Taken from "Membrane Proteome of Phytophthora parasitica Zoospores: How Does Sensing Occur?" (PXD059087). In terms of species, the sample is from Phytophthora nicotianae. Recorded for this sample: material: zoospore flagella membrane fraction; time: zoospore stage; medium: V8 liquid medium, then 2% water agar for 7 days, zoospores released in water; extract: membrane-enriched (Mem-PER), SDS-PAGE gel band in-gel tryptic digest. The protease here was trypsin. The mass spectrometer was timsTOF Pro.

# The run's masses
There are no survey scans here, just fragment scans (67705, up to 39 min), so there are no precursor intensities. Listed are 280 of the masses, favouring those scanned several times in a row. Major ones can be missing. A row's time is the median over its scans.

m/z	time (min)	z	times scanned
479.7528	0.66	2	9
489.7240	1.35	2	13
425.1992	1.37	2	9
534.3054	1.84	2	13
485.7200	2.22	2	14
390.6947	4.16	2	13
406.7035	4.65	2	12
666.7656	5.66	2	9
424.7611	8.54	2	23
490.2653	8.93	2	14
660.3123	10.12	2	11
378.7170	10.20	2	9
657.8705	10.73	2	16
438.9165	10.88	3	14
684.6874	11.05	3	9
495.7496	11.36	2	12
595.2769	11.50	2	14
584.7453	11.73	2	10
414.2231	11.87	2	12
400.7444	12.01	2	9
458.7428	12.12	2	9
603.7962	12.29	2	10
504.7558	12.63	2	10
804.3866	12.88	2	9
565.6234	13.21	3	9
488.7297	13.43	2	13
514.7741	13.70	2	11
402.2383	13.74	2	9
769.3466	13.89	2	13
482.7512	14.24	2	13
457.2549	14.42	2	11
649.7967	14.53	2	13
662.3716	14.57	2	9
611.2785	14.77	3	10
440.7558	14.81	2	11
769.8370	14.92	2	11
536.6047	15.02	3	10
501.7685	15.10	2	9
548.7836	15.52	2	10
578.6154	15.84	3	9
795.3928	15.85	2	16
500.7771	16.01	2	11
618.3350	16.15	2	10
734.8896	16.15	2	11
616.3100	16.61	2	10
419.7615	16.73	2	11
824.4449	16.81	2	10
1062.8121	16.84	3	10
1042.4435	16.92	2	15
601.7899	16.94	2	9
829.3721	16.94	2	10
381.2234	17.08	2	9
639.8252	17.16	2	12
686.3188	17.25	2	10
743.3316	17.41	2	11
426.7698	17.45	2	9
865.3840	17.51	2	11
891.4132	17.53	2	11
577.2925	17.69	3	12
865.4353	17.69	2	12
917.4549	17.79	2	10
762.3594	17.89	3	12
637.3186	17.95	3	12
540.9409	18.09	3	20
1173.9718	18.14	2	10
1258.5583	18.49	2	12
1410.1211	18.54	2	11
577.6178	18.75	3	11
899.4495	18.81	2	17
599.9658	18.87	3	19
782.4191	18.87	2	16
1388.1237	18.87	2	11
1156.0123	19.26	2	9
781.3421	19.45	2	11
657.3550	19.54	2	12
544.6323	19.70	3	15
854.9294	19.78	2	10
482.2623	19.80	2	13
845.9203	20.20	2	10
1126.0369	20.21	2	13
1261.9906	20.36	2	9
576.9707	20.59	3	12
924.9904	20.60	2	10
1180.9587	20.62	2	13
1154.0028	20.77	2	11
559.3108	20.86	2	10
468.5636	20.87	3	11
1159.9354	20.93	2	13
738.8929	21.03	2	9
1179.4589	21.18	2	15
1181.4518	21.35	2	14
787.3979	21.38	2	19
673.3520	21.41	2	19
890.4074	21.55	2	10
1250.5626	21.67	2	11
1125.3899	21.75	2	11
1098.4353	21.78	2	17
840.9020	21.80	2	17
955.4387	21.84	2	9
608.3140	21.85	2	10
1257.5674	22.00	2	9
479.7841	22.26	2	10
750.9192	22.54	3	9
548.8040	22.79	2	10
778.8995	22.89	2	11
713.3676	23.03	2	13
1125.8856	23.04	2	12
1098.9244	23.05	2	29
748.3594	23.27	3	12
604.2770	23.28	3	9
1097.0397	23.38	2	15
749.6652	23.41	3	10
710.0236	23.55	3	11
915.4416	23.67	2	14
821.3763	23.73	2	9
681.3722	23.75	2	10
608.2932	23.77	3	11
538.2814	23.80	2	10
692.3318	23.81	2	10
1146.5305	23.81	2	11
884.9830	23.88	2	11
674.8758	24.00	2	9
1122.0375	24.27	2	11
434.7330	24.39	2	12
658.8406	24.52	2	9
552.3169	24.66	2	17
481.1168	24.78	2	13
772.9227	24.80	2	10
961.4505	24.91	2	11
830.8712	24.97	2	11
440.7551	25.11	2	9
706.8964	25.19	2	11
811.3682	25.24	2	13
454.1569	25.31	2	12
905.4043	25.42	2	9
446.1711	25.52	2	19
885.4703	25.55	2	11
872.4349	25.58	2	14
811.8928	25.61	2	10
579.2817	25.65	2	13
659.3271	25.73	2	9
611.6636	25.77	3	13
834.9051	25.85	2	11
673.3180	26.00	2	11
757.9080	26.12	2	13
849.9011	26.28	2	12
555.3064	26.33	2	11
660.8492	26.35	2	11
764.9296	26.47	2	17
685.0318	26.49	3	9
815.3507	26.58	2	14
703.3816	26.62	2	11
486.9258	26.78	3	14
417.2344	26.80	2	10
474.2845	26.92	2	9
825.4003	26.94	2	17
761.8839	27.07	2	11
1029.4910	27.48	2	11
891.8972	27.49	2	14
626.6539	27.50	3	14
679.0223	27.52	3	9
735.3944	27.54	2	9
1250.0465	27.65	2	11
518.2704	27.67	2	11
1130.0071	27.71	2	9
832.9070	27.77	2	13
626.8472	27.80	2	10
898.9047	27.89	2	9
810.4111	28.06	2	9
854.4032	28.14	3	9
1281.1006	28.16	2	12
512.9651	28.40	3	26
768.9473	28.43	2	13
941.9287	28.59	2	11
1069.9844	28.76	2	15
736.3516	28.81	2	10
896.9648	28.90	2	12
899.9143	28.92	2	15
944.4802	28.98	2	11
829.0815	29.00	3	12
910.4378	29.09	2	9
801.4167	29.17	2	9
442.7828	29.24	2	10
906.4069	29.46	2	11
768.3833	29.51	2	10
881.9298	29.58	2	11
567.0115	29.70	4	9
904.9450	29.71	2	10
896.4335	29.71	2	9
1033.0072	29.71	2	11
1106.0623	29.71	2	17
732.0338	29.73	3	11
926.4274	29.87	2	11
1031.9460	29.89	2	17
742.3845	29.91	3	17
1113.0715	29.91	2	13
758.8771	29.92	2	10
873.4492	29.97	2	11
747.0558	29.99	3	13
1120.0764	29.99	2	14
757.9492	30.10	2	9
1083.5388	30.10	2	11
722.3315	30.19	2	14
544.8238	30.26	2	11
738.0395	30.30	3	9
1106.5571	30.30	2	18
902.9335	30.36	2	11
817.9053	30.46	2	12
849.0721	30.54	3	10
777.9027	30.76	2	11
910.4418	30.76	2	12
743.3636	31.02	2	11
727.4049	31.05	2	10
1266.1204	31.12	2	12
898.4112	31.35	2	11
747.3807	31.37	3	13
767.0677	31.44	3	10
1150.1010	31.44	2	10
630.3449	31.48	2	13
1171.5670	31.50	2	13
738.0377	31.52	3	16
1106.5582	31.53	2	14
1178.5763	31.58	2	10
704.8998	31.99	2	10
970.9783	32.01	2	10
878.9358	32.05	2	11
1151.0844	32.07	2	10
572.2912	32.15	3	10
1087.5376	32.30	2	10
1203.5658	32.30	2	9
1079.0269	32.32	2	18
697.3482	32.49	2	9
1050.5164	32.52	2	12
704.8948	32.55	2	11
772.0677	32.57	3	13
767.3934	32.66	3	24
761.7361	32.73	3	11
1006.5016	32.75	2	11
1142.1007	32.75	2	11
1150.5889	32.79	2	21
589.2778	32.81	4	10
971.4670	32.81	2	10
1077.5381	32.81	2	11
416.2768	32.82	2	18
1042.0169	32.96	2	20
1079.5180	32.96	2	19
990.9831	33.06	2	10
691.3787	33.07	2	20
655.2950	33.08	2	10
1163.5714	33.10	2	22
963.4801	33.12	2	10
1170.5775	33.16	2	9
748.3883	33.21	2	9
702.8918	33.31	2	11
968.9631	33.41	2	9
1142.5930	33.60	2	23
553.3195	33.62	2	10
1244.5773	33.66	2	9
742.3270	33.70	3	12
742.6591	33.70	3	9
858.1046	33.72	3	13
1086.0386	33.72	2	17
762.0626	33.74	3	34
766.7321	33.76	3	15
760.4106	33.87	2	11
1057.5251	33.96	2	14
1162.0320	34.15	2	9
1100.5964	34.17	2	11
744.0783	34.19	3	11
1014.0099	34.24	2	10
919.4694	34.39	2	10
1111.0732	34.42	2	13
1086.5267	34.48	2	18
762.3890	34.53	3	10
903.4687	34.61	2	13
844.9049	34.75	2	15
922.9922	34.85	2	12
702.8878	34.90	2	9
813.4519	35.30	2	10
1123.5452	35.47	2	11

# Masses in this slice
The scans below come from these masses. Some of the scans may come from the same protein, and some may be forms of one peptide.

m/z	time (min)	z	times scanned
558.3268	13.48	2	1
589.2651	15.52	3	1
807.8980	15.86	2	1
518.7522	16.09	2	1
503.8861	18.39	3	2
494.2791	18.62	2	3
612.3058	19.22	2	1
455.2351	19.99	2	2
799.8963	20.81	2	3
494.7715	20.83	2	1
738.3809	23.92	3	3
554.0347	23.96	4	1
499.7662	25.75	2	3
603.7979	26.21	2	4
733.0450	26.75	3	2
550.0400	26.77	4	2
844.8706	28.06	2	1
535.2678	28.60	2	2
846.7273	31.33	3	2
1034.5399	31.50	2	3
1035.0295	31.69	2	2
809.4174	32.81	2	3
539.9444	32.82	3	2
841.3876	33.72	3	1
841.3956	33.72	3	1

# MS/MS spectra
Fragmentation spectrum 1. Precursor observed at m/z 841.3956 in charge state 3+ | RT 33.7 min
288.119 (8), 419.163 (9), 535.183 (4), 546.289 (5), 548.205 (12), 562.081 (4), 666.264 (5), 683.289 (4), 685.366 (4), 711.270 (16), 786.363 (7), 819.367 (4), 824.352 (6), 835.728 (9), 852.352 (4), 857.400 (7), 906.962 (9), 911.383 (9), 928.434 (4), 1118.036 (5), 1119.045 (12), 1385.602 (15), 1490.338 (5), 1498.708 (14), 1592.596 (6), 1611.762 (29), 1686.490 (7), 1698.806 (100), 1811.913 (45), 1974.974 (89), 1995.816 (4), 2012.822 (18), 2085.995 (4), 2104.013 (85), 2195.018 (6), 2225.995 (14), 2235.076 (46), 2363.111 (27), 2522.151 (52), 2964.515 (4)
ID: SAEMEYISLIVNEDAAHDC[+57.0215]VQK
Certainty: 0.99
Source protein: V-type proton ATPase subunit a (AM588_10008966, W2HWQ2)
Annotation: 288.119 (b3); 419.163 (b4); 548.205 (b5); 711.270 (b6); 786.363 (y6); 824.352 (b7); 835.728 (p-NH3^3+); 857.400 (y7); 911.383 (b8); 928.434 (y8); 1118.036 (y19^2+); 1385.602 (y12); 1498.708 (y13); 1611.762 (y14); 1698.806 (y15); 1811.913 (y16); 1974.974 (y17); 2085.995 (y18-H2O); 2104.013 (y18); 2235.076 (y19)

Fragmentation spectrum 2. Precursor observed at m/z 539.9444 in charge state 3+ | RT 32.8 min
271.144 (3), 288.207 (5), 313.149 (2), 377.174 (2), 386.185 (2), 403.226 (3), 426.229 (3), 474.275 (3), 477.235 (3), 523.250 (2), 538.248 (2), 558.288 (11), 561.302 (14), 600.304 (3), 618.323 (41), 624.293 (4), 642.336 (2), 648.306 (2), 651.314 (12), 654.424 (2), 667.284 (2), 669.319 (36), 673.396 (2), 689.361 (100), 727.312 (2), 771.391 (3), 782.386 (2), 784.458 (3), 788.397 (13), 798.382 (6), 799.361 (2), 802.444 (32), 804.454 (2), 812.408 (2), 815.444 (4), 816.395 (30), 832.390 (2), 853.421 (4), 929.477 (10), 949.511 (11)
ID: PAGSIDQFLAGSADIR
Certainty: 0.99
Source protein: V-type proton ATPase subunit a (AM588_10008966, W2HWQ2)
Annotation: 288.207 (y2); 313.149 (b4); 403.226 (y3); 426.229 (b5); 474.275 (y4); 523.250 (b6-H2O); 561.302 (y5); 600.304 (y6-H2O); 618.323 (y6); 651.314 (b7-H2O); 669.319 (b7); 689.361 (y7); 788.397 (a8); 798.382 (b8-H2O); 799.361 (b8-NH3); 802.444 (y8); 816.395 (b8); 929.477 (b9); 949.511 (y9)

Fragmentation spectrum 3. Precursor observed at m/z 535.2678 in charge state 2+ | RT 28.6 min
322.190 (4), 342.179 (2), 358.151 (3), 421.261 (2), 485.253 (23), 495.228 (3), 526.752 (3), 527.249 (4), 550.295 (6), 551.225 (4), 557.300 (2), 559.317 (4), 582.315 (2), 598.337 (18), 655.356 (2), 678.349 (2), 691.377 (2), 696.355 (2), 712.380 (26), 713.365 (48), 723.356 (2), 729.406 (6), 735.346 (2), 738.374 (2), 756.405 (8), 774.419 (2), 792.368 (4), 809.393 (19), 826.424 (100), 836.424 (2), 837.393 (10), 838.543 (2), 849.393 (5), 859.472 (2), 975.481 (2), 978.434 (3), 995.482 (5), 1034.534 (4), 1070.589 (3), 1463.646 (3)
ID: GWNNLYFR
Certainty: 0.99
Source protein: V-type proton ATPase subunit a (AM588_10008966, W2HWQ2)
Annotation: 322.190 (y2); 342.179 (internal NNL); 358.151 (b3); 485.253 (y3); 526.752 (p-NH3^2+); 598.337 (y4); 712.380 (y5); 809.393 (y6-NH3); 826.424 (y6); 995.482 (y7-NH3)

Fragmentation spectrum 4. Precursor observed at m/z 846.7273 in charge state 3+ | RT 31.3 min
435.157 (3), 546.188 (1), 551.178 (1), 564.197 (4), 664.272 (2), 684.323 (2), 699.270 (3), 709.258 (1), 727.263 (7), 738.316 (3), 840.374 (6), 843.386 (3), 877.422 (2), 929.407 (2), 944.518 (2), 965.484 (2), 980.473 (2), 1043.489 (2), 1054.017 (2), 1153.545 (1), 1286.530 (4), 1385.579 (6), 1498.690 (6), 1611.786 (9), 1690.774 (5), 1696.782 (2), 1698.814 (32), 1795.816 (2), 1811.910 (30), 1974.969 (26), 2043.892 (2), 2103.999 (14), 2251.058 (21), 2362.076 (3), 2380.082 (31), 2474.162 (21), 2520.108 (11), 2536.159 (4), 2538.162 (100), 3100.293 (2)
Compared with scan 1, this peptide measures about 16.00 Da heavier. Shared peaks include that scan's y13, y14, y15, y16, y17 and y18. Moved by the same mass: scan 1's b4 to 435.157, b5 to 564.197, b6 to 727.263, y19 to 2251.058.
ID: SAEM[+15.9949]EYISLIVNEDAAHDC[+57.0215]VQK
Certainty: 0.90
Source protein: V-type proton ATPase subunit a (AM588_10008966, W2HWQ2)
Annotation: 435.157 (b4); 546.188 (b5-H2O); 564.197 (b5); 699.270 (a6); 709.258 (b6-H2O); 727.263 (b6); 840.374 (y7-NH3); 1043.489 (y18-H2O^2+); 1153.545 (b10); 1286.530 (y11); 1498.690 (y13); 1611.786 (y14); 1698.814 (y15); 1811.910 (y16); 1974.969 (y17); 2103.999 (y18); 2251.058 (y19); 2362.076 (y20-H2O); 2380.082 (y20); 2538.162 (p)

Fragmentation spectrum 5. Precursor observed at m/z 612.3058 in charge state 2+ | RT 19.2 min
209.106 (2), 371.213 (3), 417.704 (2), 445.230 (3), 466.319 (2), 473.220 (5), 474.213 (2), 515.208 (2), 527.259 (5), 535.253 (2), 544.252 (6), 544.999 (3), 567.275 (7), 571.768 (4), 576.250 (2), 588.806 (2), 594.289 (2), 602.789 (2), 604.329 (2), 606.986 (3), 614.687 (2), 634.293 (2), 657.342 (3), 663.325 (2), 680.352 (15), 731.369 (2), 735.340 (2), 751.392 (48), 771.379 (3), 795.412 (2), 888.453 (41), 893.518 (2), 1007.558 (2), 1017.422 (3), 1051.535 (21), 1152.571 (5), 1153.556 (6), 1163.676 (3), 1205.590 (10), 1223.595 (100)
ID: ATYHALNMFR
Certainty: 0.99
Source protein: V-type proton ATPase subunit a (AM588_10008966, W2HWQ2)
Annotation: 209.106 (internal HA); 473.220 (b4); 544.252 (b5); 567.275 (y4); 657.342 (b6); 663.325 (y5-NH3); 680.352 (y5); 751.392 (y6); 771.379 (b7); 888.453 (y7); 1051.535 (y8); 1152.571 (y9)

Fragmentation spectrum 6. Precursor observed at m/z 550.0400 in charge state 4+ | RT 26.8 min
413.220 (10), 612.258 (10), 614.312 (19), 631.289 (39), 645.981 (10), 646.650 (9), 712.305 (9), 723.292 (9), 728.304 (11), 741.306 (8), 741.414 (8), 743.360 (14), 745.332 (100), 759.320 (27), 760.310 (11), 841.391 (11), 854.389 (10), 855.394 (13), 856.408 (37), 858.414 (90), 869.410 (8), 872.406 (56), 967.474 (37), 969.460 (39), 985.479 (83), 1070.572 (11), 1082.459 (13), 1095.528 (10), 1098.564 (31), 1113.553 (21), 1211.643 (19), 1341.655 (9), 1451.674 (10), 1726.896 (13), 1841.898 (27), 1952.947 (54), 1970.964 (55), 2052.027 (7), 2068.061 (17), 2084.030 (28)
ID: LLEDKEQELLQLNSMHEK
Certainty: 0.99
Source protein: V-type proton ATPase subunit a (AM588_10008966, W2HWQ2)
Annotation: 413.220 (y3); 631.289 (y5); 728.304 (y6-NH3); 745.332 (y6); 841.391 (y7-NH3); 858.414 (y7); 967.474 (b8-H2O); 969.460 (y8-NH3); 985.479 (b8); 1070.572 (a9); 1098.564 (b9); 1211.643 (b10); 1726.896 (y14); 1841.898 (y15); 1952.947 (y16-H2O); 1970.964 (y16); 2084.030 (y17)

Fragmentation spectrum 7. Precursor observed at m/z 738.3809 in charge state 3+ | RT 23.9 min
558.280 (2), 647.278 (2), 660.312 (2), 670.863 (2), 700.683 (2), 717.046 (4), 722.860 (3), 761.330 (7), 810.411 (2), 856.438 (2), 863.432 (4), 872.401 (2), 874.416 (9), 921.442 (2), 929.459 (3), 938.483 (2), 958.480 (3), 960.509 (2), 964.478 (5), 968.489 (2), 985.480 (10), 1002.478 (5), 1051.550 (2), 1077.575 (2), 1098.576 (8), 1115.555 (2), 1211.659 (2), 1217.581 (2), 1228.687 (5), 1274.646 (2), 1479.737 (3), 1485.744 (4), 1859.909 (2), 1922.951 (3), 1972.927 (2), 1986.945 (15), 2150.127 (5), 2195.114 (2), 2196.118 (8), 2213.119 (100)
Relative to scan 6, the neutral mass is about 15.99 Da heavier. Recurring here: scan 6's b8, b9 and b10. Moved by the same mass: scan 6's y5 to 647.278, y6 to 761.330, y7 to 874.416, y16 to 1986.945.
ID: LLEDKEQELLQLNSM[+15.9949]HEK
Certainty: 0.99
Source protein: V-type proton ATPase subunit a (AM588_10008966, W2HWQ2)
Annotation: 558.280 (y9^2+); 647.278 (y5); 700.683 (y17^3+); 717.046 (p-CH4SO^3+); 761.330 (y6); 810.411 (y7-CH4SO); 856.438 (b7); 863.432 (y14-NH3^2+); 874.416 (y7); 929.459 (y15^2+); 985.480 (b8); 1002.478 (y8); 1098.576 (b9); 1115.555 (y9); 1211.659 (b10); 1485.744 (y12); 1922.951 (y16-CH4SO); 1986.945 (y16); 2213.119 (p)

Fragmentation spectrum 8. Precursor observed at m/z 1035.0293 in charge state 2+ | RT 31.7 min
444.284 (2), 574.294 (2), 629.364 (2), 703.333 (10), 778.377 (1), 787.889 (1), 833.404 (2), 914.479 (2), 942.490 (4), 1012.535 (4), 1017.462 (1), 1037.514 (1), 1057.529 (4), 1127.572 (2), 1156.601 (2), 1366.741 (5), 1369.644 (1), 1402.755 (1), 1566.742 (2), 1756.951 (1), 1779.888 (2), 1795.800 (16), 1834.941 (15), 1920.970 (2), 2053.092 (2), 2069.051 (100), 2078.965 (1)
ID: FSPIEEPLVDPTN[+0.9840]GQPVTK
Certainty: 0.85
Source protein: V-type proton ATPase subunit a (AM588_10008966, W2HWQ2)
Annotation: 444.284 (y4); 574.294 (b5); 629.364 (y6); 703.333 (b6); 942.490 (y9); 1012.535 (b9); 1057.529 (y10); 1127.572 (b10); 1156.601 (y11); 1366.741 (y13); 1834.941 (y17); 2069.051 (p)

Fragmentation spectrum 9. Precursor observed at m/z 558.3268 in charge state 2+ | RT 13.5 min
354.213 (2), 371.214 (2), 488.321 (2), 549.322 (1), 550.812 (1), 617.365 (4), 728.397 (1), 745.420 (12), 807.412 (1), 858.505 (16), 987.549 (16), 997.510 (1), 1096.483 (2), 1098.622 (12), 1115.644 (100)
ID: KELQEIISR
Certainty: 0.99
Source protein: V-type proton ATPase subunit a (AM588_10008966, W2HWQ2)
Annotation: 371.214 (b6^2+); 488.321 (y4); 549.322 (p-H2O^2+); 617.365 (y5); 728.397 (y6-NH3); 745.420 (y6); 858.505 (y7); 987.549 (y8); 1115.644 (p)

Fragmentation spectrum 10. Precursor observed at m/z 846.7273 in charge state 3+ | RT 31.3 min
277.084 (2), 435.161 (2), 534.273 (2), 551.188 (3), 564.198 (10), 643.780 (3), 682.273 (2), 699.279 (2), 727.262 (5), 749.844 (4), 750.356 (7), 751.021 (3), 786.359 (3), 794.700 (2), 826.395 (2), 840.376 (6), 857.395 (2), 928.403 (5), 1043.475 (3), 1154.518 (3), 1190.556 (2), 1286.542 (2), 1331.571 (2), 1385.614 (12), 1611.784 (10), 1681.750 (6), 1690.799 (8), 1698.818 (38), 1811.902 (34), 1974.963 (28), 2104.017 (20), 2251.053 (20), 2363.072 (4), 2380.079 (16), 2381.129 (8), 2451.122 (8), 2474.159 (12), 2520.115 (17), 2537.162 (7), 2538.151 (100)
The same precursor as scan 4 and at about the same time. The peaks in common include scan 4's y11, y14, y15, y16, y17, y18, y19 and y20.
ID: SAEM[+15.9949]EYISLIVNEDAAHDC[+57.0215]VQK
Certainty: 0.99
Source protein: V-type proton ATPase subunit a (AM588_10008966, W2HWQ2)
Annotation: 277.084 (internal EM[+15.9949]); 435.161 (b4); 534.273 (y4); 564.198 (b5); 643.780 (y11^2+); 727.262 (b6); 749.844 (y13^2+); 751.021 (y19^3+); 786.359 (y6); 840.376 (y7-NH3); 857.395 (y7); 1190.556 (y20^2+); 1286.542 (y11); 1385.614 (y12); 1611.784 (y14); 1681.750 (b15); 1698.818 (y15); 1811.902 (y16); 1974.963 (y17); 2104.017 (y18); 2251.053 (y19); 2363.072 (y20-NH3); 2380.079 (y20); 2451.122 (y21); 2538.151 (p)

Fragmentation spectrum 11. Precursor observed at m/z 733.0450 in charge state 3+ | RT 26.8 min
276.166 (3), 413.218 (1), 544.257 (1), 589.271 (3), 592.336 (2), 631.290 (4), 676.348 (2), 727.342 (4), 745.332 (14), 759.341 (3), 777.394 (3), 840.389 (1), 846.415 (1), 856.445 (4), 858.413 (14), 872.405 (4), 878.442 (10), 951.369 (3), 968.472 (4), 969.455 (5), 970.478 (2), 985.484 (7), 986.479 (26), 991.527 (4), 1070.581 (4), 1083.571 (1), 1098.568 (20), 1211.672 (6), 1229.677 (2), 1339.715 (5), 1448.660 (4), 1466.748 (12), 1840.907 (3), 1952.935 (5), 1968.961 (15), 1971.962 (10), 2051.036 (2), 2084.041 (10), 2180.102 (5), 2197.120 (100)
The same neutral mass as scan 6, at another charge and at about the same time. Shared peaks include scan 6's b8, b9, y3, y5, y6, y7 and y17.
ID: LLEDKEQELLQLNSMHEK
Certainty: 0.99
Source protein: V-type proton ATPase subunit a (AM588_10008966, W2HWQ2)
Annotation: 413.218 (y3); 544.257 (y4); 631.290 (y5); 745.332 (y6); 856.445 (b7); 858.413 (y7); 968.472 (b8-NH3); 969.455 (y8-NH3); 985.484 (b8); 986.479 (y8); 1070.581 (a9); 1098.568 (b9); 1211.672 (b10); 1339.715 (b11); 1952.935 (y16-H2O); 2051.036 (b17); 2084.041 (y17); 2197.120 (p)
Probably co-isolated: MTDQITTMEGAIR (2+, m/z 733.86): 589.271 (b5); 676.348 (y6); 777.394 (y7); 878.442 (y8); 991.527 (y9)

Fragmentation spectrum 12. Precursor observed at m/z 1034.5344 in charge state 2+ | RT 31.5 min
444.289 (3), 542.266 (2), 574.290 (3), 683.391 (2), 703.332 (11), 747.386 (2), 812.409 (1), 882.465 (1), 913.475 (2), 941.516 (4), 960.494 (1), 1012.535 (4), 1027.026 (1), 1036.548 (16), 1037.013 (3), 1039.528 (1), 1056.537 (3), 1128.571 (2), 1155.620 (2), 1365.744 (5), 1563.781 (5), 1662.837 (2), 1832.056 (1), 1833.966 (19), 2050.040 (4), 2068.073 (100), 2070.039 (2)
Relative to scan 8, this peptide measures about 0.99 Da lighter. Recurring here: scan 8's b5, b6, b9 and y4. Moved by the same mass: scan 8's y9 to 941.516, y10 to 1056.537, y11 to 1155.620, y13 to 1365.744, y17 to 1833.966.
ID: FSPIEEPLVDPTNGQPVTK
Certainty: 0.90
Source protein: V-type proton ATPase subunit a (AM588_10008966, W2HWQ2)
Annotation: 444.289 (y4); 574.290 (b5); 703.332 (b6); 812.409 (y15^2+); 913.475 (b8); 941.516 (y9); 1012.535 (b9); 1056.537 (y10); 1155.620 (y11); 1365.744 (y13); 1833.966 (y17); 2068.073 (p)

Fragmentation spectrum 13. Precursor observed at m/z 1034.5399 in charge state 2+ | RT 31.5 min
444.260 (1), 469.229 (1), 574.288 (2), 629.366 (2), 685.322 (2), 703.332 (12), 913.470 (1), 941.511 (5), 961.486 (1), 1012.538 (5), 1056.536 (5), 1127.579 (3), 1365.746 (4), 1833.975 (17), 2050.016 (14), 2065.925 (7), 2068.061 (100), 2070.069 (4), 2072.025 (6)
Same precursor as scan 12 and at about the same time. Recurring here: that scan's b5, b6, b8, b9, y9, y10, y13 and y17.
ID: FSPIEEPLVDPTNGQPVTK
Certainty: 0.90
Source protein: V-type proton ATPase subunit a (AM588_10008966, W2HWQ2)
Annotation: 469.229 (internal PIEE); 574.288 (b5); 629.366 (y6); 685.322 (b6-H2O); 703.332 (b6); 913.470 (b8); 941.511 (y9); 1012.538 (b9); 1056.536 (y10); 1127.579 (b10); 1365.746 (y13); 1833.975 (y17); 2068.061 (p)

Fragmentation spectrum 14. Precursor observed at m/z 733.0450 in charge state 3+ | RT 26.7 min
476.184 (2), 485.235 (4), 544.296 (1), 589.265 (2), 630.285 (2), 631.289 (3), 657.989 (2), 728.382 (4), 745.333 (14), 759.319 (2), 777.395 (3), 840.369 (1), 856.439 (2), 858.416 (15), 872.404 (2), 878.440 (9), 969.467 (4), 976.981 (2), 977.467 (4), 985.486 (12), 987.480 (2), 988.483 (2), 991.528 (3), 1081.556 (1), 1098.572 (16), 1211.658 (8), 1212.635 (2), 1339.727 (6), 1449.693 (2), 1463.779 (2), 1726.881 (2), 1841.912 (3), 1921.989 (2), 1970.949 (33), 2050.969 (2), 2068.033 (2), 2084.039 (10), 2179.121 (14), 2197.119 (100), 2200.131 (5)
The same precursor as scan 11 and at about the same time. The peaks in common include that scan's b8, b9, b10, b11, y5, y6, y7 and y17.
ID: LLEDKEQELLQLNSMHEK
Certainty: 0.99
Source protein: V-type proton ATPase subunit a (AM588_10008966, W2HWQ2)
Annotation: 485.235 (y8-NH3^2+); 631.289 (y5); 728.382 (b6); 745.333 (y6); 856.439 (b7); 858.416 (y7); 976.981 (y16-H2O^2+); 977.467 (y16-NH3^2+); 985.486 (b8); 1081.556 (b9-NH3); 1098.572 (b9); 1211.658 (b10); 1212.635 (y10); 1339.727 (b11); 1726.881 (y14); 1841.912 (y15); 1921.989 (b16); 1970.949 (y16); 2084.039 (y17); 2197.119 (p)
Probably co-isolated: MTDQITTMEGAIR (2+, m/z 733.86): 476.184 (b4); 589.265 (b5); 777.395 (y7); 878.440 (y8); 991.528 (y9)

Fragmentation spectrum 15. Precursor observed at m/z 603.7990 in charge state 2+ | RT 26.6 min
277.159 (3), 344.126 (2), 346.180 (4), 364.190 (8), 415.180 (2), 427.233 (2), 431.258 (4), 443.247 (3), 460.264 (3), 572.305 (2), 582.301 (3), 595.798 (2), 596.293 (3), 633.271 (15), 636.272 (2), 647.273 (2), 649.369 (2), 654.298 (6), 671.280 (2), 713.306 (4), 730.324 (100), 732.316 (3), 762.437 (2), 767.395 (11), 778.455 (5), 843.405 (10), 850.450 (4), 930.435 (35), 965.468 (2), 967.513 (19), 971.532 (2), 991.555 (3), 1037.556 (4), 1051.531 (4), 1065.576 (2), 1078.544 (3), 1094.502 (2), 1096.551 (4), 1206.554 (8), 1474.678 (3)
ID: LYSLPPMDDR
Certainty: 0.90
Source protein: V-type proton ATPase subunit a (AM588_10008966, W2HWQ2)
Annotation: 277.159 (b2); 346.180 (b3-H2O); 364.190 (b3); 633.271 (y5); 713.306 (y6-NH3); 730.324 (y6); 843.405 (y7); 930.435 (y8)

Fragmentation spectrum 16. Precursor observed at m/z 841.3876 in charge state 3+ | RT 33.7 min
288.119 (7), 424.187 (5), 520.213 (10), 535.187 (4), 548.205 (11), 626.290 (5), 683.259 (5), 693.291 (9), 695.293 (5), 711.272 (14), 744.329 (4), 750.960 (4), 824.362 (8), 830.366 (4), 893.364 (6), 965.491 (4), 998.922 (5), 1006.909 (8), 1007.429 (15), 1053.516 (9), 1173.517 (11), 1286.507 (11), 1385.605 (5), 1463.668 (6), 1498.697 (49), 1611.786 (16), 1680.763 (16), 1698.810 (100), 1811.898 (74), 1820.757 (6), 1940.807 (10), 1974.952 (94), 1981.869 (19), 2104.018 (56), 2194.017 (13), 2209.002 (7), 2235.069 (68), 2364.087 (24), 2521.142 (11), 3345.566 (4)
Same precursor as scan 1 and at about the same time. The peaks in common include that scan's y12, y13, y14, y15, y16, y17, y18 and y19.
ID: SAEMEYISLIVNEDAAHDC[+57.0215]VQK
Certainty: 0.90
Source protein: V-type proton ATPase subunit a (AM588_10008966, W2HWQ2)
Annotation: 288.119 (b3); 548.205 (b5); 711.272 (b6); 824.362 (b7); 893.364 (b8-H2O); 1385.605 (y12); 1498.697 (y13); 1611.786 (y14); 1698.810 (y15); 1811.898 (y16); 1974.952 (y17); 2104.018 (y18); 2235.069 (y19); 2364.087 (y20)

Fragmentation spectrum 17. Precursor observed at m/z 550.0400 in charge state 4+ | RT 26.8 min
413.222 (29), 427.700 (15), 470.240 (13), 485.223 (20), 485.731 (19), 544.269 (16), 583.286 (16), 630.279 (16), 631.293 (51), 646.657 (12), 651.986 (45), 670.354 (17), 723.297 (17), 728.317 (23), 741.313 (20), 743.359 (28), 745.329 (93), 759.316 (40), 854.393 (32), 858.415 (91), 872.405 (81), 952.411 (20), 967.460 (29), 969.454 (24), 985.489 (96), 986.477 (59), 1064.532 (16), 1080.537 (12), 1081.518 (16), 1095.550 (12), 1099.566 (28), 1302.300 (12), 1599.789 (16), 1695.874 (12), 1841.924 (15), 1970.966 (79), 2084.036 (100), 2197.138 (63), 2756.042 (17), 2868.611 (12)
The same precursor as scan 6 and at about the same time. The peaks in common include that scan's b8, y3, y5, y6, y7, y15, y16 and y17.
ID: LLEDKEQELLQLNSMHEK
Certainty: 0.99
Source protein: V-type proton ATPase subunit a (AM588_10008966, W2HWQ2)
Annotation: 413.222 (y3); 485.223 (y8-NH3^2+); 631.293 (y5); 670.354 (b11^2+); 728.317 (y6-NH3); 745.329 (y6); 858.415 (y7); 967.460 (b8-H2O); 969.454 (y8-NH3); 985.489 (b8); 986.477 (y8); 1080.537 (b9-H2O); 1099.566 (y9); 1841.924 (y15); 1970.966 (y16); 2084.036 (y17); 2197.138 (p)

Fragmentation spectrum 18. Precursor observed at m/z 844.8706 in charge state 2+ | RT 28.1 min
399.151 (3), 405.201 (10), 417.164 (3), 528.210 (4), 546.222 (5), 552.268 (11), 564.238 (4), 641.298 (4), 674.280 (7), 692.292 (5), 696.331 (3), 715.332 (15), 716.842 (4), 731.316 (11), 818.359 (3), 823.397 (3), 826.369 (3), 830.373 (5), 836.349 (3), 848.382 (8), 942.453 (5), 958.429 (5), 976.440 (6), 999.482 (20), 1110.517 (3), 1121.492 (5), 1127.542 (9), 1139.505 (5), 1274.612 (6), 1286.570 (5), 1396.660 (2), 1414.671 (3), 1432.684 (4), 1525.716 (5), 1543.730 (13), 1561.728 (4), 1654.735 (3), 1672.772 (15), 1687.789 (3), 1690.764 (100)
ID: SGYSFVETSPGTAAGEE
Certainty: 0.60
Source protein: V-type proton ATPase subunit a (AM588_10008966, W2HWQ2), if the peptide is right
Annotation: 641.298 (b6); 731.316 (y8); 818.359 (y9); 836.349 (p-NH3^2+); 958.429 (b9)

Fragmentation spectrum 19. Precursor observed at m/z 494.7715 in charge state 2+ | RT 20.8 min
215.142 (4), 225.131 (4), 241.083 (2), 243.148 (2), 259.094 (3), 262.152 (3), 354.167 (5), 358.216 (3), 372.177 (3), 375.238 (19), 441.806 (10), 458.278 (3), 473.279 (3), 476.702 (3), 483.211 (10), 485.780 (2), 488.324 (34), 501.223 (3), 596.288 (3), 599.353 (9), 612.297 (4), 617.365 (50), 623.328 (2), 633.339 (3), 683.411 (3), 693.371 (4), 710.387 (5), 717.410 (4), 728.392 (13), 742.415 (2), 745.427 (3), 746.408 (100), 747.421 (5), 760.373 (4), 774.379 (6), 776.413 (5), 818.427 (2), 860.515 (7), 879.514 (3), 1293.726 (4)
ID: ELQ[+0.9840]EIISR
Certainty: 0.99
Source protein: V-type proton ATPase subunit a (AM588_10008966, W2HWQ2)
Annotation: 215.142 (a2); 241.083 (internal Q[+0.9840]E-H2O); 259.094 (internal Q[+0.9840]E); 262.152 (y2); 354.167 (b3-H2O); 358.216 (y3-NH3); 372.177 (b3); 375.238 (y3); 483.211 (b4-H2O); 488.324 (y4); 501.223 (b4); 596.288 (b5-H2O); 599.353 (y5-H2O); 617.365 (y5); 728.392 (y6-H2O); 746.408 (y6)

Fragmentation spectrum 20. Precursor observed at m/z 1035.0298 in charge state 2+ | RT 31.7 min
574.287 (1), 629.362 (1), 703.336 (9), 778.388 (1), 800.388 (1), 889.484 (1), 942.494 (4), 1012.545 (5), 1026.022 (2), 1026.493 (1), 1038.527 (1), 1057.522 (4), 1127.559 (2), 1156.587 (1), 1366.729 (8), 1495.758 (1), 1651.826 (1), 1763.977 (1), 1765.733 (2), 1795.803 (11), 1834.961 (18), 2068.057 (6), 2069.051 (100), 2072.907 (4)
The same precursor as scan 8 and at about the same time. Recurring here: scan 8's b9, b10, y6, y9, y10, y11, y13 and y17.
ID: FSPIEEPLVDPTN[+0.9840]GQPVTK
Certainty: 0.85
Source protein: V-type proton ATPase subunit a (AM588_10008966, W2HWQ2)
Annotation: 574.287 (b5); 629.362 (y6); 703.336 (b6); 800.388 (b7); 942.494 (y9); 1012.545 (b9); 1026.022 (p-H2O^2+); 1026.493 (p-NH3^2+); 1057.522 (y10); 1127.559 (b10); 1156.587 (y11); 1366.729 (y13); 1495.758 (y14); 1834.961 (y17); 2069.051 (p)

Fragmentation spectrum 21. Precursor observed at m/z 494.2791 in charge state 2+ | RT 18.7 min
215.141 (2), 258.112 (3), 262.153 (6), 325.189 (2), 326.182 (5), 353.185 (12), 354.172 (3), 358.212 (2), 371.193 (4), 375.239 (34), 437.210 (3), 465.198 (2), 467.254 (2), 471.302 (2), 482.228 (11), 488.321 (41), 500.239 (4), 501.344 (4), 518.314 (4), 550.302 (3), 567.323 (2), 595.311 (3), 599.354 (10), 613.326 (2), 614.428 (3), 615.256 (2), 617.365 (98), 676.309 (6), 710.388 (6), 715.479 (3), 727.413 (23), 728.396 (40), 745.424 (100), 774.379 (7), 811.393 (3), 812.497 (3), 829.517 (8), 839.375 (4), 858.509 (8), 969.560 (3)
Relative to scan 19, the neutral mass is about 0.98 Da lighter. Shared peaks include scan 19's y2, y3, y4 and y5. Shifted by that mass: that scan's b3 to 371.193, b4 to 500.239, y6 to 745.424.
ID: ELQEIISR
Certainty: 0.99
Source protein: V-type proton ATPase subunit a (AM588_10008966, W2HWQ2)
Annotation: 215.141 (a2); 258.112 (internal QE); 262.153 (y2); 353.185 (b3-H2O); 354.172 (b3-NH3); 358.212 (y3-NH3); 371.193 (b3); 375.239 (y3); 471.302 (y4-NH3); 482.228 (b4-H2O); 488.321 (y4); 500.239 (b4); 595.311 (b5-H2O); 599.354 (y5-H2O); 613.326 (b5); 617.365 (y5); 727.413 (y6-H2O); 728.396 (y6-NH3); 745.424 (y6); 858.509 (y7)

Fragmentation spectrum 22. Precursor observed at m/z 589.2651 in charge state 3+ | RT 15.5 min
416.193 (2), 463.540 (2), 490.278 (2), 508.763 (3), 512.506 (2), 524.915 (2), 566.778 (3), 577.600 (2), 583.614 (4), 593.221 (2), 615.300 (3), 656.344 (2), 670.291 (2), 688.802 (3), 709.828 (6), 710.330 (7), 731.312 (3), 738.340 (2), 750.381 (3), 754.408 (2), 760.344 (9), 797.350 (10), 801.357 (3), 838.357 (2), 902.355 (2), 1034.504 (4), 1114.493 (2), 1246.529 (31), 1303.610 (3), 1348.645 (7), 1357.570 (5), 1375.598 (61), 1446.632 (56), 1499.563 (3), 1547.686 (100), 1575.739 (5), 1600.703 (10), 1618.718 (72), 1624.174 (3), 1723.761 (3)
ID: unassigned

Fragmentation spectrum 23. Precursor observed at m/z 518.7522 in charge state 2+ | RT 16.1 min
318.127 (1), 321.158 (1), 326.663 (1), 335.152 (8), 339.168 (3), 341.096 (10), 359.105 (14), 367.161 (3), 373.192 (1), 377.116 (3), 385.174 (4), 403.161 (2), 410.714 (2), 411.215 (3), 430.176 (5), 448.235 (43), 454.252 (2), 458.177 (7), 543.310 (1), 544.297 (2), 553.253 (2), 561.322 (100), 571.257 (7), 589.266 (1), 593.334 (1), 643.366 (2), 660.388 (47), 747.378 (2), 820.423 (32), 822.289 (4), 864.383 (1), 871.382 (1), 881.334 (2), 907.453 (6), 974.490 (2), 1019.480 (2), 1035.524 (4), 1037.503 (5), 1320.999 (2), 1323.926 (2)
ID: ESC[+57.0215]VLLC[+57.0215]R
Certainty: 0.99
Source protein: V-type proton ATPase subunit a (AM588_10008966, W2HWQ2)
Annotation: 318.127 (y2-NH3); 335.152 (y2); 359.105 (b3-H2O); 373.192 (internal C[+57.0215]VL); 377.116 (b3); 410.714 (y6^2+); 448.235 (y3); 458.177 (b4-H2O); 543.310 (y4-H2O); 544.297 (y4-NH3); 561.322 (y4); 571.257 (b5-H2O); 589.266 (b5); 643.366 (y5-NH3); 660.388 (y5); 820.423 (y6); 907.453 (y7)

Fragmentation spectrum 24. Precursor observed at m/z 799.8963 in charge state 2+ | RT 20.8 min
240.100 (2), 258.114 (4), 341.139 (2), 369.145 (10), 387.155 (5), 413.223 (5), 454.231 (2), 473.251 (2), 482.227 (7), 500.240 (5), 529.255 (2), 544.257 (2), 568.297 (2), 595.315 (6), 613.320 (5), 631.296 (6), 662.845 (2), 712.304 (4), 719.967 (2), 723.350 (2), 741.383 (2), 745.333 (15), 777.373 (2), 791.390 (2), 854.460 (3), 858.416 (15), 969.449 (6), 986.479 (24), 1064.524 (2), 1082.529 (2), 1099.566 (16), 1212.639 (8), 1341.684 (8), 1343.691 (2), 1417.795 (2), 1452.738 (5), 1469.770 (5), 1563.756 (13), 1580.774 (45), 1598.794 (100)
Compared with scan 11, the neutral mass is about 598.34 Da lighter. The peaks in common include scan 11's y3, y4, y5, y6, y7 and y8. Shifted by that mass: scan 11's b7 to 258.114 (b2 here), b8 to 387.155 (b3 here), b9 to 500.240 (b4 here), b11 to 741.383 (b6 here).
ID: EQELLQLNSMHEK
Certainty: 0.99
Source protein: V-type proton ATPase subunit a (AM588_10008966, W2HWQ2)
Annotation: 240.100 (b2-H2O); 258.114 (b2); 369.145 (b3-H2O); 387.155 (b3); 413.223 (y3); 482.227 (b4-H2O); 500.240 (b4); 544.257 (y4); 595.315 (b5-H2O); 613.320 (b5); 631.296 (y5); 662.845 (y11-NH3^2+); 741.383 (b6); 745.333 (y6); 791.390 (p-NH3^2+); 854.460 (b7); 858.416 (y7); 969.449 (y8-NH3); 986.479 (y8); 1082.529 (y9-NH3); 1099.566 (y9); 1212.639 (y10); 1341.684 (y11); 1452.738 (y12-NH3); 1469.770 (y12); 1598.794 (p)

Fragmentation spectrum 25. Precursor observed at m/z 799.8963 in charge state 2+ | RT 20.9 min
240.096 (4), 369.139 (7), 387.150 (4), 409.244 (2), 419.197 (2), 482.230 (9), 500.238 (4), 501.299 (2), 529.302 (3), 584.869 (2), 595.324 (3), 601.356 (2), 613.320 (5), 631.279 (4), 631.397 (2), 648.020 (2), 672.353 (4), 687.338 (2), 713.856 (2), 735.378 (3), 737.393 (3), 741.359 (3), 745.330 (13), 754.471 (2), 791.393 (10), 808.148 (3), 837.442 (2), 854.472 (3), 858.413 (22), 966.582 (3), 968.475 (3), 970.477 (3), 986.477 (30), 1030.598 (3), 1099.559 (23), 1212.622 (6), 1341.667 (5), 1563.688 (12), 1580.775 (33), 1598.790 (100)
The same precursor as scan 24 and at about the same time. The peaks in common include scan 24's b5, b7, y6, y7, y8, y9, y10 and y11.
ID: EQELLQLNSMHEK
Certainty: 0.99
Source protein: V-type proton ATPase subunit a (AM588_10008966, W2HWQ2)
Annotation: 240.096 (b2-H2O); 369.139 (b3-H2O); 387.150 (b3); 482.230 (b4-H2O); 500.238 (b4); 613.320 (b5); 631.279 (y5); 735.378 (y12^2+); 745.330 (y6); 791.393 (p-NH3^2+); 837.442 (b7-NH3); 854.472 (b7); 858.413 (y7); 968.475 (y8-H2O); 986.477 (y8); 1099.559 (y9); 1212.622 (y10); 1341.667 (y11); 1598.790 (p)

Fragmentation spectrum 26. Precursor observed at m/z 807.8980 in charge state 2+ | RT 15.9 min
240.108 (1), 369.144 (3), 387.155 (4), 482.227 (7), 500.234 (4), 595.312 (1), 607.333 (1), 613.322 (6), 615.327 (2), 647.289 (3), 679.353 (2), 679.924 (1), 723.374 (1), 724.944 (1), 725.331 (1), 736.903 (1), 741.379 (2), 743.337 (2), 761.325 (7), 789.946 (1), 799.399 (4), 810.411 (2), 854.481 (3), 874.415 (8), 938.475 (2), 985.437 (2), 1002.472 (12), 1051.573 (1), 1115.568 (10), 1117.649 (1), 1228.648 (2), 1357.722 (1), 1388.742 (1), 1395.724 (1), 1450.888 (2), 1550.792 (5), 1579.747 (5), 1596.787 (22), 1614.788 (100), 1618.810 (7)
Compared with scan 24, this peptide measures about 16.00 Da heavier. The peaks in common include scan 24's b3, b4, b5 and b6. Shifted by that mass: scan 24's y5 to 647.289, y6 to 761.325, y7 to 874.415, y8 to 1002.472, y9 to 1115.568.
ID: EQELLQLNSM[+15.9949]HEK
Certainty: 0.99
Source protein: V-type proton ATPase subunit a (AM588_10008966, W2HWQ2)
Annotation: 369.144 (b3-H2O); 387.155 (b3); 482.227 (b4-H2O); 500.234 (b4); 595.312 (b5-H2O); 613.322 (b5); 647.289 (y5); 679.353 (y11^2+); 723.374 (b6-H2O); 741.379 (b6); 761.325 (y6); 799.399 (p-NH3^2+); 810.411 (y7-CH4SO); 854.481 (b7); 874.415 (y7); 938.475 (y8-CH4SO); 985.437 (y8-NH3); 1002.472 (y8); 1115.568 (y9); 1228.648 (y10); 1614.788 (p)

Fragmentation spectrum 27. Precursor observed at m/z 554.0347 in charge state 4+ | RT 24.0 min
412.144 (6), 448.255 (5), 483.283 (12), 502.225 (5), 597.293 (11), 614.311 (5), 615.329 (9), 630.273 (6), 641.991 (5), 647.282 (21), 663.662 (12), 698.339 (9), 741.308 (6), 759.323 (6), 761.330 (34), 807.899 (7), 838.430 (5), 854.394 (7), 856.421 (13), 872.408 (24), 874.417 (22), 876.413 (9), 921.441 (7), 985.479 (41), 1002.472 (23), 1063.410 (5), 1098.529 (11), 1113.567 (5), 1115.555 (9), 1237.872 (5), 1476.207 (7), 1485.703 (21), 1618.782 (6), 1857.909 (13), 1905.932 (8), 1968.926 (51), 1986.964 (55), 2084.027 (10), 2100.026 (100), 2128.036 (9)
Same neutral mass as scan 7, at another charge and at about the same time. Recurring here: that scan's b8, y5, y6, y7, y8, y9 and y16.
ID: LLEDKEQELLQLNSM[+15.9949]HEK
Certainty: 0.99
Source protein: V-type proton ATPase subunit a (AM588_10008966, W2HWQ2)
Annotation: 647.282 (y5); 761.330 (y6); 807.899 (y13^2+); 838.430 (b7-H2O); 874.417 (y7); 985.479 (b8); 1002.472 (y8); 1098.529 (y9-NH3); 1115.555 (y9); 1857.909 (y15); 1968.926 (y16-H2O); 1986.964 (y16); 2100.026 (y17)

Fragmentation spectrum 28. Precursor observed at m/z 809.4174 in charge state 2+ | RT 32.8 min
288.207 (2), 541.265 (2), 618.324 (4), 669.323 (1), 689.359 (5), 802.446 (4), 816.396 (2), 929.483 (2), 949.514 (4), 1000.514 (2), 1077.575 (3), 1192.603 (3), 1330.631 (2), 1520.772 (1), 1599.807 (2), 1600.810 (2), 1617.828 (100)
The same neutral mass as scan 2, at another charge and at about the same time. Recurring here: scan 2's b7, b8, b9, y2, y6, y7, y8 and y9.
ID: PAGSIDQFLAGSADIR
Certainty: 0.99
Source protein: V-type proton ATPase subunit a (AM588_10008966, W2HWQ2)
Annotation: 288.207 (y2); 541.265 (b6); 618.324 (y6); 669.323 (b7); 689.359 (y7); 802.446 (y8); 816.396 (b8); 929.483 (b9); 949.514 (y9); 1000.514 (b10); 1077.575 (y10); 1192.603 (y11); 1330.631 (b14); 1520.772 (y15); 1617.828 (p)

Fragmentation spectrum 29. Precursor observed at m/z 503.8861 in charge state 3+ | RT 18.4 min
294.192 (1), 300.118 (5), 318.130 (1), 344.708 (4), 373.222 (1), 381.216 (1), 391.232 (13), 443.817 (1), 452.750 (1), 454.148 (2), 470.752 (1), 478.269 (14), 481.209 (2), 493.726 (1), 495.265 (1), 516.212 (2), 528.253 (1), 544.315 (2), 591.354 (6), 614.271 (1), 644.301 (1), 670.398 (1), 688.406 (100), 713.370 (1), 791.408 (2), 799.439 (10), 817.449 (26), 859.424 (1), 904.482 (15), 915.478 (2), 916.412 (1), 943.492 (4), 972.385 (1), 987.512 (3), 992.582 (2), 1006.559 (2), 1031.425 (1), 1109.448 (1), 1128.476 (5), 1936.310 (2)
ID: FAYPDC[+57.0215]LESHDR
Certainty: 0.90
Source protein: V-type proton ATPase subunit a (AM588_10008966, W2HWQ2)
Annotation: 516.212 (y8^2+); 916.412 (y7); 1031.425 (y8); 1128.476 (y9)
Probably co-isolated: TSEPISPFK (2+, m/z 503.27): 318.130 (b3); 391.232 (y3); 478.269 (y4); 591.354 (y5); 688.406 (y6); 817.449 (y7); 859.424 (b8); 904.482 (y8)

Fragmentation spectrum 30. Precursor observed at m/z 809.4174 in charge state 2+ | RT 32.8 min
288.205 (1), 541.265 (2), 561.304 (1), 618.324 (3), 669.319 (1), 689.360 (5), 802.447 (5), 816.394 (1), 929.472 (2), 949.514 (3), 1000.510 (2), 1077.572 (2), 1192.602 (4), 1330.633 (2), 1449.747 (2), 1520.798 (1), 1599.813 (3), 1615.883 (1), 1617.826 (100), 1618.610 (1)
Same precursor as scan 28 and at about the same time. Shared peaks include scan 28's b14, y2, y6, y7, y8, y9, y10 and y11.
ID: PAGSIDQFLAGSADIR
Certainty: 0.99
Source protein: V-type proton ATPase subunit a (AM588_10008966, W2HWQ2)
Annotation: 288.205 (y2); 541.265 (b6); 561.304 (y5); 618.324 (y6); 669.319 (b7); 689.360 (y7); 802.447 (y8); 816.394 (b8); 929.472 (b9); 949.514 (y9); 1000.510 (b10); 1077.572 (y10); 1192.602 (y11); 1330.633 (b14); 1449.747 (y14); 1617.826 (p)

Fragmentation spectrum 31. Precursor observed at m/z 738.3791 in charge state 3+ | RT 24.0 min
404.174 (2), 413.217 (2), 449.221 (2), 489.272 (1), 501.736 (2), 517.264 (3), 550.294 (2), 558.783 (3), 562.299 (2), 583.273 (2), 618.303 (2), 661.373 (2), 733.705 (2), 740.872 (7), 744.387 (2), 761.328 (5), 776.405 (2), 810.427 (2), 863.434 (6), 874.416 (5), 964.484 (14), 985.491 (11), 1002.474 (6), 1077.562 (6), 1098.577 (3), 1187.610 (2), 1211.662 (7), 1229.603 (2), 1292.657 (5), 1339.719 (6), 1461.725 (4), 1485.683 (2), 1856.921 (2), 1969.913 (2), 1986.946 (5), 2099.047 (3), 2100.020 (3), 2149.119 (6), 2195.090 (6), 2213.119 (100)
Same precursor as scan 7 and at about the same time. Shared peaks include scan 7's b8, b9, b10, y6, y7, y8 and y16.
ID: LLEDKEQELLQLNSM[+15.9949]HEK
Certainty: 0.90
Source protein: V-type proton ATPase subunit a (AM588_10008966, W2HWQ2)
Annotation: 413.217 (y3); 501.736 (y8^2+); 761.328 (y6); 863.434 (y14-NH3^2+); 874.416 (y7); 985.491 (b8); 1002.474 (y8); 1098.577 (b9); 1211.662 (b10); 1339.719 (b11); 1969.913 (y16-NH3); 1986.946 (y16); 2100.020 (y17); 2213.119 (p)

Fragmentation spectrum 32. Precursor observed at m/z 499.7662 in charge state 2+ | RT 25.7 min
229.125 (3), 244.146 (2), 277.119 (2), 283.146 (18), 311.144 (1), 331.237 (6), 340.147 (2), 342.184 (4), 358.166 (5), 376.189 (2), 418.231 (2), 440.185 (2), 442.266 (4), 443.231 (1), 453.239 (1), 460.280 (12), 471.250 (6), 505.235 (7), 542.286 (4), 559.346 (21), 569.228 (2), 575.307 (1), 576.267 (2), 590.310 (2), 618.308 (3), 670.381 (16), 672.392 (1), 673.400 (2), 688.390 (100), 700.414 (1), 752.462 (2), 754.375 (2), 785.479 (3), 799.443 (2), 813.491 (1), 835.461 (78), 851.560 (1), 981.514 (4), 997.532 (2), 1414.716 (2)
ID: YFEVELAK
Certainty: 0.99
Source protein: V-type proton ATPase subunit a (AM588_10008966, W2HWQ2)
Annotation: 277.119 (internal FE); 283.146 (a2); 311.144 (b2); 331.237 (y3); 358.166 (internal EVE); 376.189 (internal FEV); 418.231 (y7^2+); 440.185 (b3); 442.266 (y4-H2O); 460.280 (y4); 471.250 (internal EVEL); 505.235 (internal FEVE); 559.346 (y5); 670.381 (y6-H2O); 688.390 (y6); 835.461 (y7)

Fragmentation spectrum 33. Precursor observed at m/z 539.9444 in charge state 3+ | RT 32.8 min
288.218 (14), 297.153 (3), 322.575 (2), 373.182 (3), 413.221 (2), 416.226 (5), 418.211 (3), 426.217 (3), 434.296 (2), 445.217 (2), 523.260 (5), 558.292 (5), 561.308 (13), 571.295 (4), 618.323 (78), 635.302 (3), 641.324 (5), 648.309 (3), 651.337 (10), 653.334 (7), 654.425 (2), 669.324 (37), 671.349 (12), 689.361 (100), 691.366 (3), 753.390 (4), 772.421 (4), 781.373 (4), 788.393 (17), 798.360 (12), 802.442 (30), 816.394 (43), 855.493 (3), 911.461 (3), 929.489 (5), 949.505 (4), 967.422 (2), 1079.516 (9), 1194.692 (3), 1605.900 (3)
The same precursor as scan 2 and at about the same time. Shared peaks include scan 2's b7, b8, b9, y5, y6, y7, y8 and y9.
ID: PAGSIDQFLAGSADIR
Certainty: 0.90
Source protein: V-type proton ATPase subunit a (AM588_10008966, W2HWQ2)
Annotation: 523.260 (b6-H2O); 561.308 (y5); 618.323 (y6); 641.324 (a7); 653.334 (y12^2+); 669.324 (b7); 671.349 (y7-H2O); 689.361 (y7); 788.393 (a8); 802.442 (y8); 816.394 (b8); 911.461 (b9-H2O); 929.489 (b9); 949.505 (y9)

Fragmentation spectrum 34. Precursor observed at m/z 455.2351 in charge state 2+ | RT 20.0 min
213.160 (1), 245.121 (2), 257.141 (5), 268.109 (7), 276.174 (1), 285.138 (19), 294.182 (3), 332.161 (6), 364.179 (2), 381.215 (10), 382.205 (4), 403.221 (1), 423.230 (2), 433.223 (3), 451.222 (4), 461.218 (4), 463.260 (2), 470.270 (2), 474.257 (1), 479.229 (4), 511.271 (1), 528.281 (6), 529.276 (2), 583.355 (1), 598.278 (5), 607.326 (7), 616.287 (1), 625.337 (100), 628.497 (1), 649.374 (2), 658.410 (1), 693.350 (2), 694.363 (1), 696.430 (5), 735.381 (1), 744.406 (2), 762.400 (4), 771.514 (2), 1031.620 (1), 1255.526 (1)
ID: FHPFSFK
Certainty: 0.99
Source protein: V-type proton ATPase subunit a (AM588_10008966, W2HWQ2)
Annotation: 257.141 (a2); 276.174 (y2-H2O); 285.138 (b2); 294.182 (y2); 332.161 (internal PFS); 364.179 (b3-H2O); 381.215 (y3); 479.229 (internal PFSF); 528.281 (y4); 598.278 (b5-H2O); 607.326 (y5-H2O); 616.287 (b5); 625.337 (y5); 762.400 (y6)

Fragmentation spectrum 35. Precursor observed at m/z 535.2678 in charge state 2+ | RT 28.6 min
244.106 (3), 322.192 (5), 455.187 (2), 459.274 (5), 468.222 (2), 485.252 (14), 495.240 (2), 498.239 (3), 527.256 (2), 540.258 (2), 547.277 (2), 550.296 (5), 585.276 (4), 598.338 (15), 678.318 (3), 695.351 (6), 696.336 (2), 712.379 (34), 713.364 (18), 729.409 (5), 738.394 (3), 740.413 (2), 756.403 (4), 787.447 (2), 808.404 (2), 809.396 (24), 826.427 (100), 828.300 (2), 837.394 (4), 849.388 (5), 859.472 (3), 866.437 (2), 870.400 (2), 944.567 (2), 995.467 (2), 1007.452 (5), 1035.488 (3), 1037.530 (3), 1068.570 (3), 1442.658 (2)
The same precursor as scan 3 and at about the same time. Shared peaks include scan 3's y2, y3, y4, y5 and y6.
ID: GWNNLYFR
Certainty: 0.99
Source protein: V-type proton ATPase subunit a (AM588_10008966, W2HWQ2)
Annotation: 244.106 (b2); 322.192 (y2); 468.222 (y3-NH3); 485.252 (y3); 498.239 (y7-NH3^2+); 585.276 (b5); 598.338 (y4); 695.351 (y5-NH3); 712.379 (y5); 809.396 (y6-NH3); 826.427 (y6); 995.467 (y7-NH3)

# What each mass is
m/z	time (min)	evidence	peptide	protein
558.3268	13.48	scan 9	KELQEIISR	V-type proton ATPase subunit a (W2HWQ2)
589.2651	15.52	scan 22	unlabelled	-
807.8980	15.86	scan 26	EQELLQLNSM[+15.9949]HEK	V-type proton ATPase subunit a (W2HWQ2)
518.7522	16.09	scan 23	ESC[+57.0215]VLLC[+57.0215]R	V-type proton ATPase subunit a (W2HWQ2)
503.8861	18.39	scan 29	FAYPDC[+57.0215]LESHDR	V-type proton ATPase subunit a (W2HWQ2)
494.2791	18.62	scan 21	ELQEIISR	V-type proton ATPase subunit a (W2HWQ2)
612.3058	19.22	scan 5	ATYHALNMFR	V-type proton ATPase subunit a (W2HWQ2)
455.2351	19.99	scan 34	FHPFSFK	V-type proton ATPase subunit a (W2HWQ2)
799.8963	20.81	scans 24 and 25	EQELLQLNSMHEK	V-type proton ATPase subunit a (W2HWQ2)
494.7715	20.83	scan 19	ELQ[+0.9840]EIISR	V-type proton ATPase subunit a (W2HWQ2)
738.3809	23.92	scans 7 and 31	LLEDKEQELLQLNSM[+15.9949]HEK	V-type proton ATPase subunit a (W2HWQ2)
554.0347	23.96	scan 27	LLEDKEQELLQLNSM[+15.9949]HEK	V-type proton ATPase subunit a (W2HWQ2)
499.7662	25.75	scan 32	YFEVELAK	V-type proton ATPase subunit a (W2HWQ2)
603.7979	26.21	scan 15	LYSLPPMDDR	V-type proton ATPase subunit a (W2HWQ2)
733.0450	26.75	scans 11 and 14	LLEDKEQELLQLNSMHEK	V-type proton ATPase subunit a (W2HWQ2)
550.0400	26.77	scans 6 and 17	LLEDKEQELLQLNSMHEK	V-type proton ATPase subunit a (W2HWQ2)
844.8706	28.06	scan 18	SGYSFVETSPGTAAGEE (uncertain)	V-type proton ATPase subunit a (W2HWQ2), if the peptide is right
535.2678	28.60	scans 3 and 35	GWNNLYFR	V-type proton ATPase subunit a (W2HWQ2)
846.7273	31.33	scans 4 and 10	SAEM[+15.9949]EYISLIVNEDAAHDC[+57.0215]VQK	V-type proton ATPase subunit a (W2HWQ2)
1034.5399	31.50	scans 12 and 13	FSPIEEPLVDPTNGQPVTK	V-type proton ATPase subunit a (W2HWQ2)
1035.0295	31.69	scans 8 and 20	FSPIEEPLVDPTN[+0.9840]GQPVTK	V-type proton ATPase subunit a (W2HWQ2)
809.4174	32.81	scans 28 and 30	PAGSIDQFLAGSADIR	V-type proton ATPase subunit a (W2HWQ2)
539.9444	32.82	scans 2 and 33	PAGSIDQFLAGSADIR	V-type proton ATPase subunit a (W2HWQ2)
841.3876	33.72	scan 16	SAEMEYISLIVNEDAAHDC[+57.0215]VQK	V-type proton ATPase subunit a (W2HWQ2)
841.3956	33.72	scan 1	SAEMEYISLIVNEDAAHDC[+57.0215]VQK	V-type proton ATPase subunit a (W2HWQ2)

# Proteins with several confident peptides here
- Scans 1, 2, 3, 4, 5, 6, 7, 8, 9, 10, 11, 12, 13, 14, 15, 16, 17, 19, 20, 21, 23, 24, 25, 26, 27, 28, 29, 30, 31, 32, 33, 34 and 35: 14 peptides of V-type proton ATPase subunit a (AM588_10008966, W2HWQ2). These scans cover residues 6-27, 66-73, 80-95, 112-129, 138-146, 223-241, 268-277, 303-310, 328-337, 506-517, 588-595 and 854-860 of its 869 residues. Scan 18 may belong here too.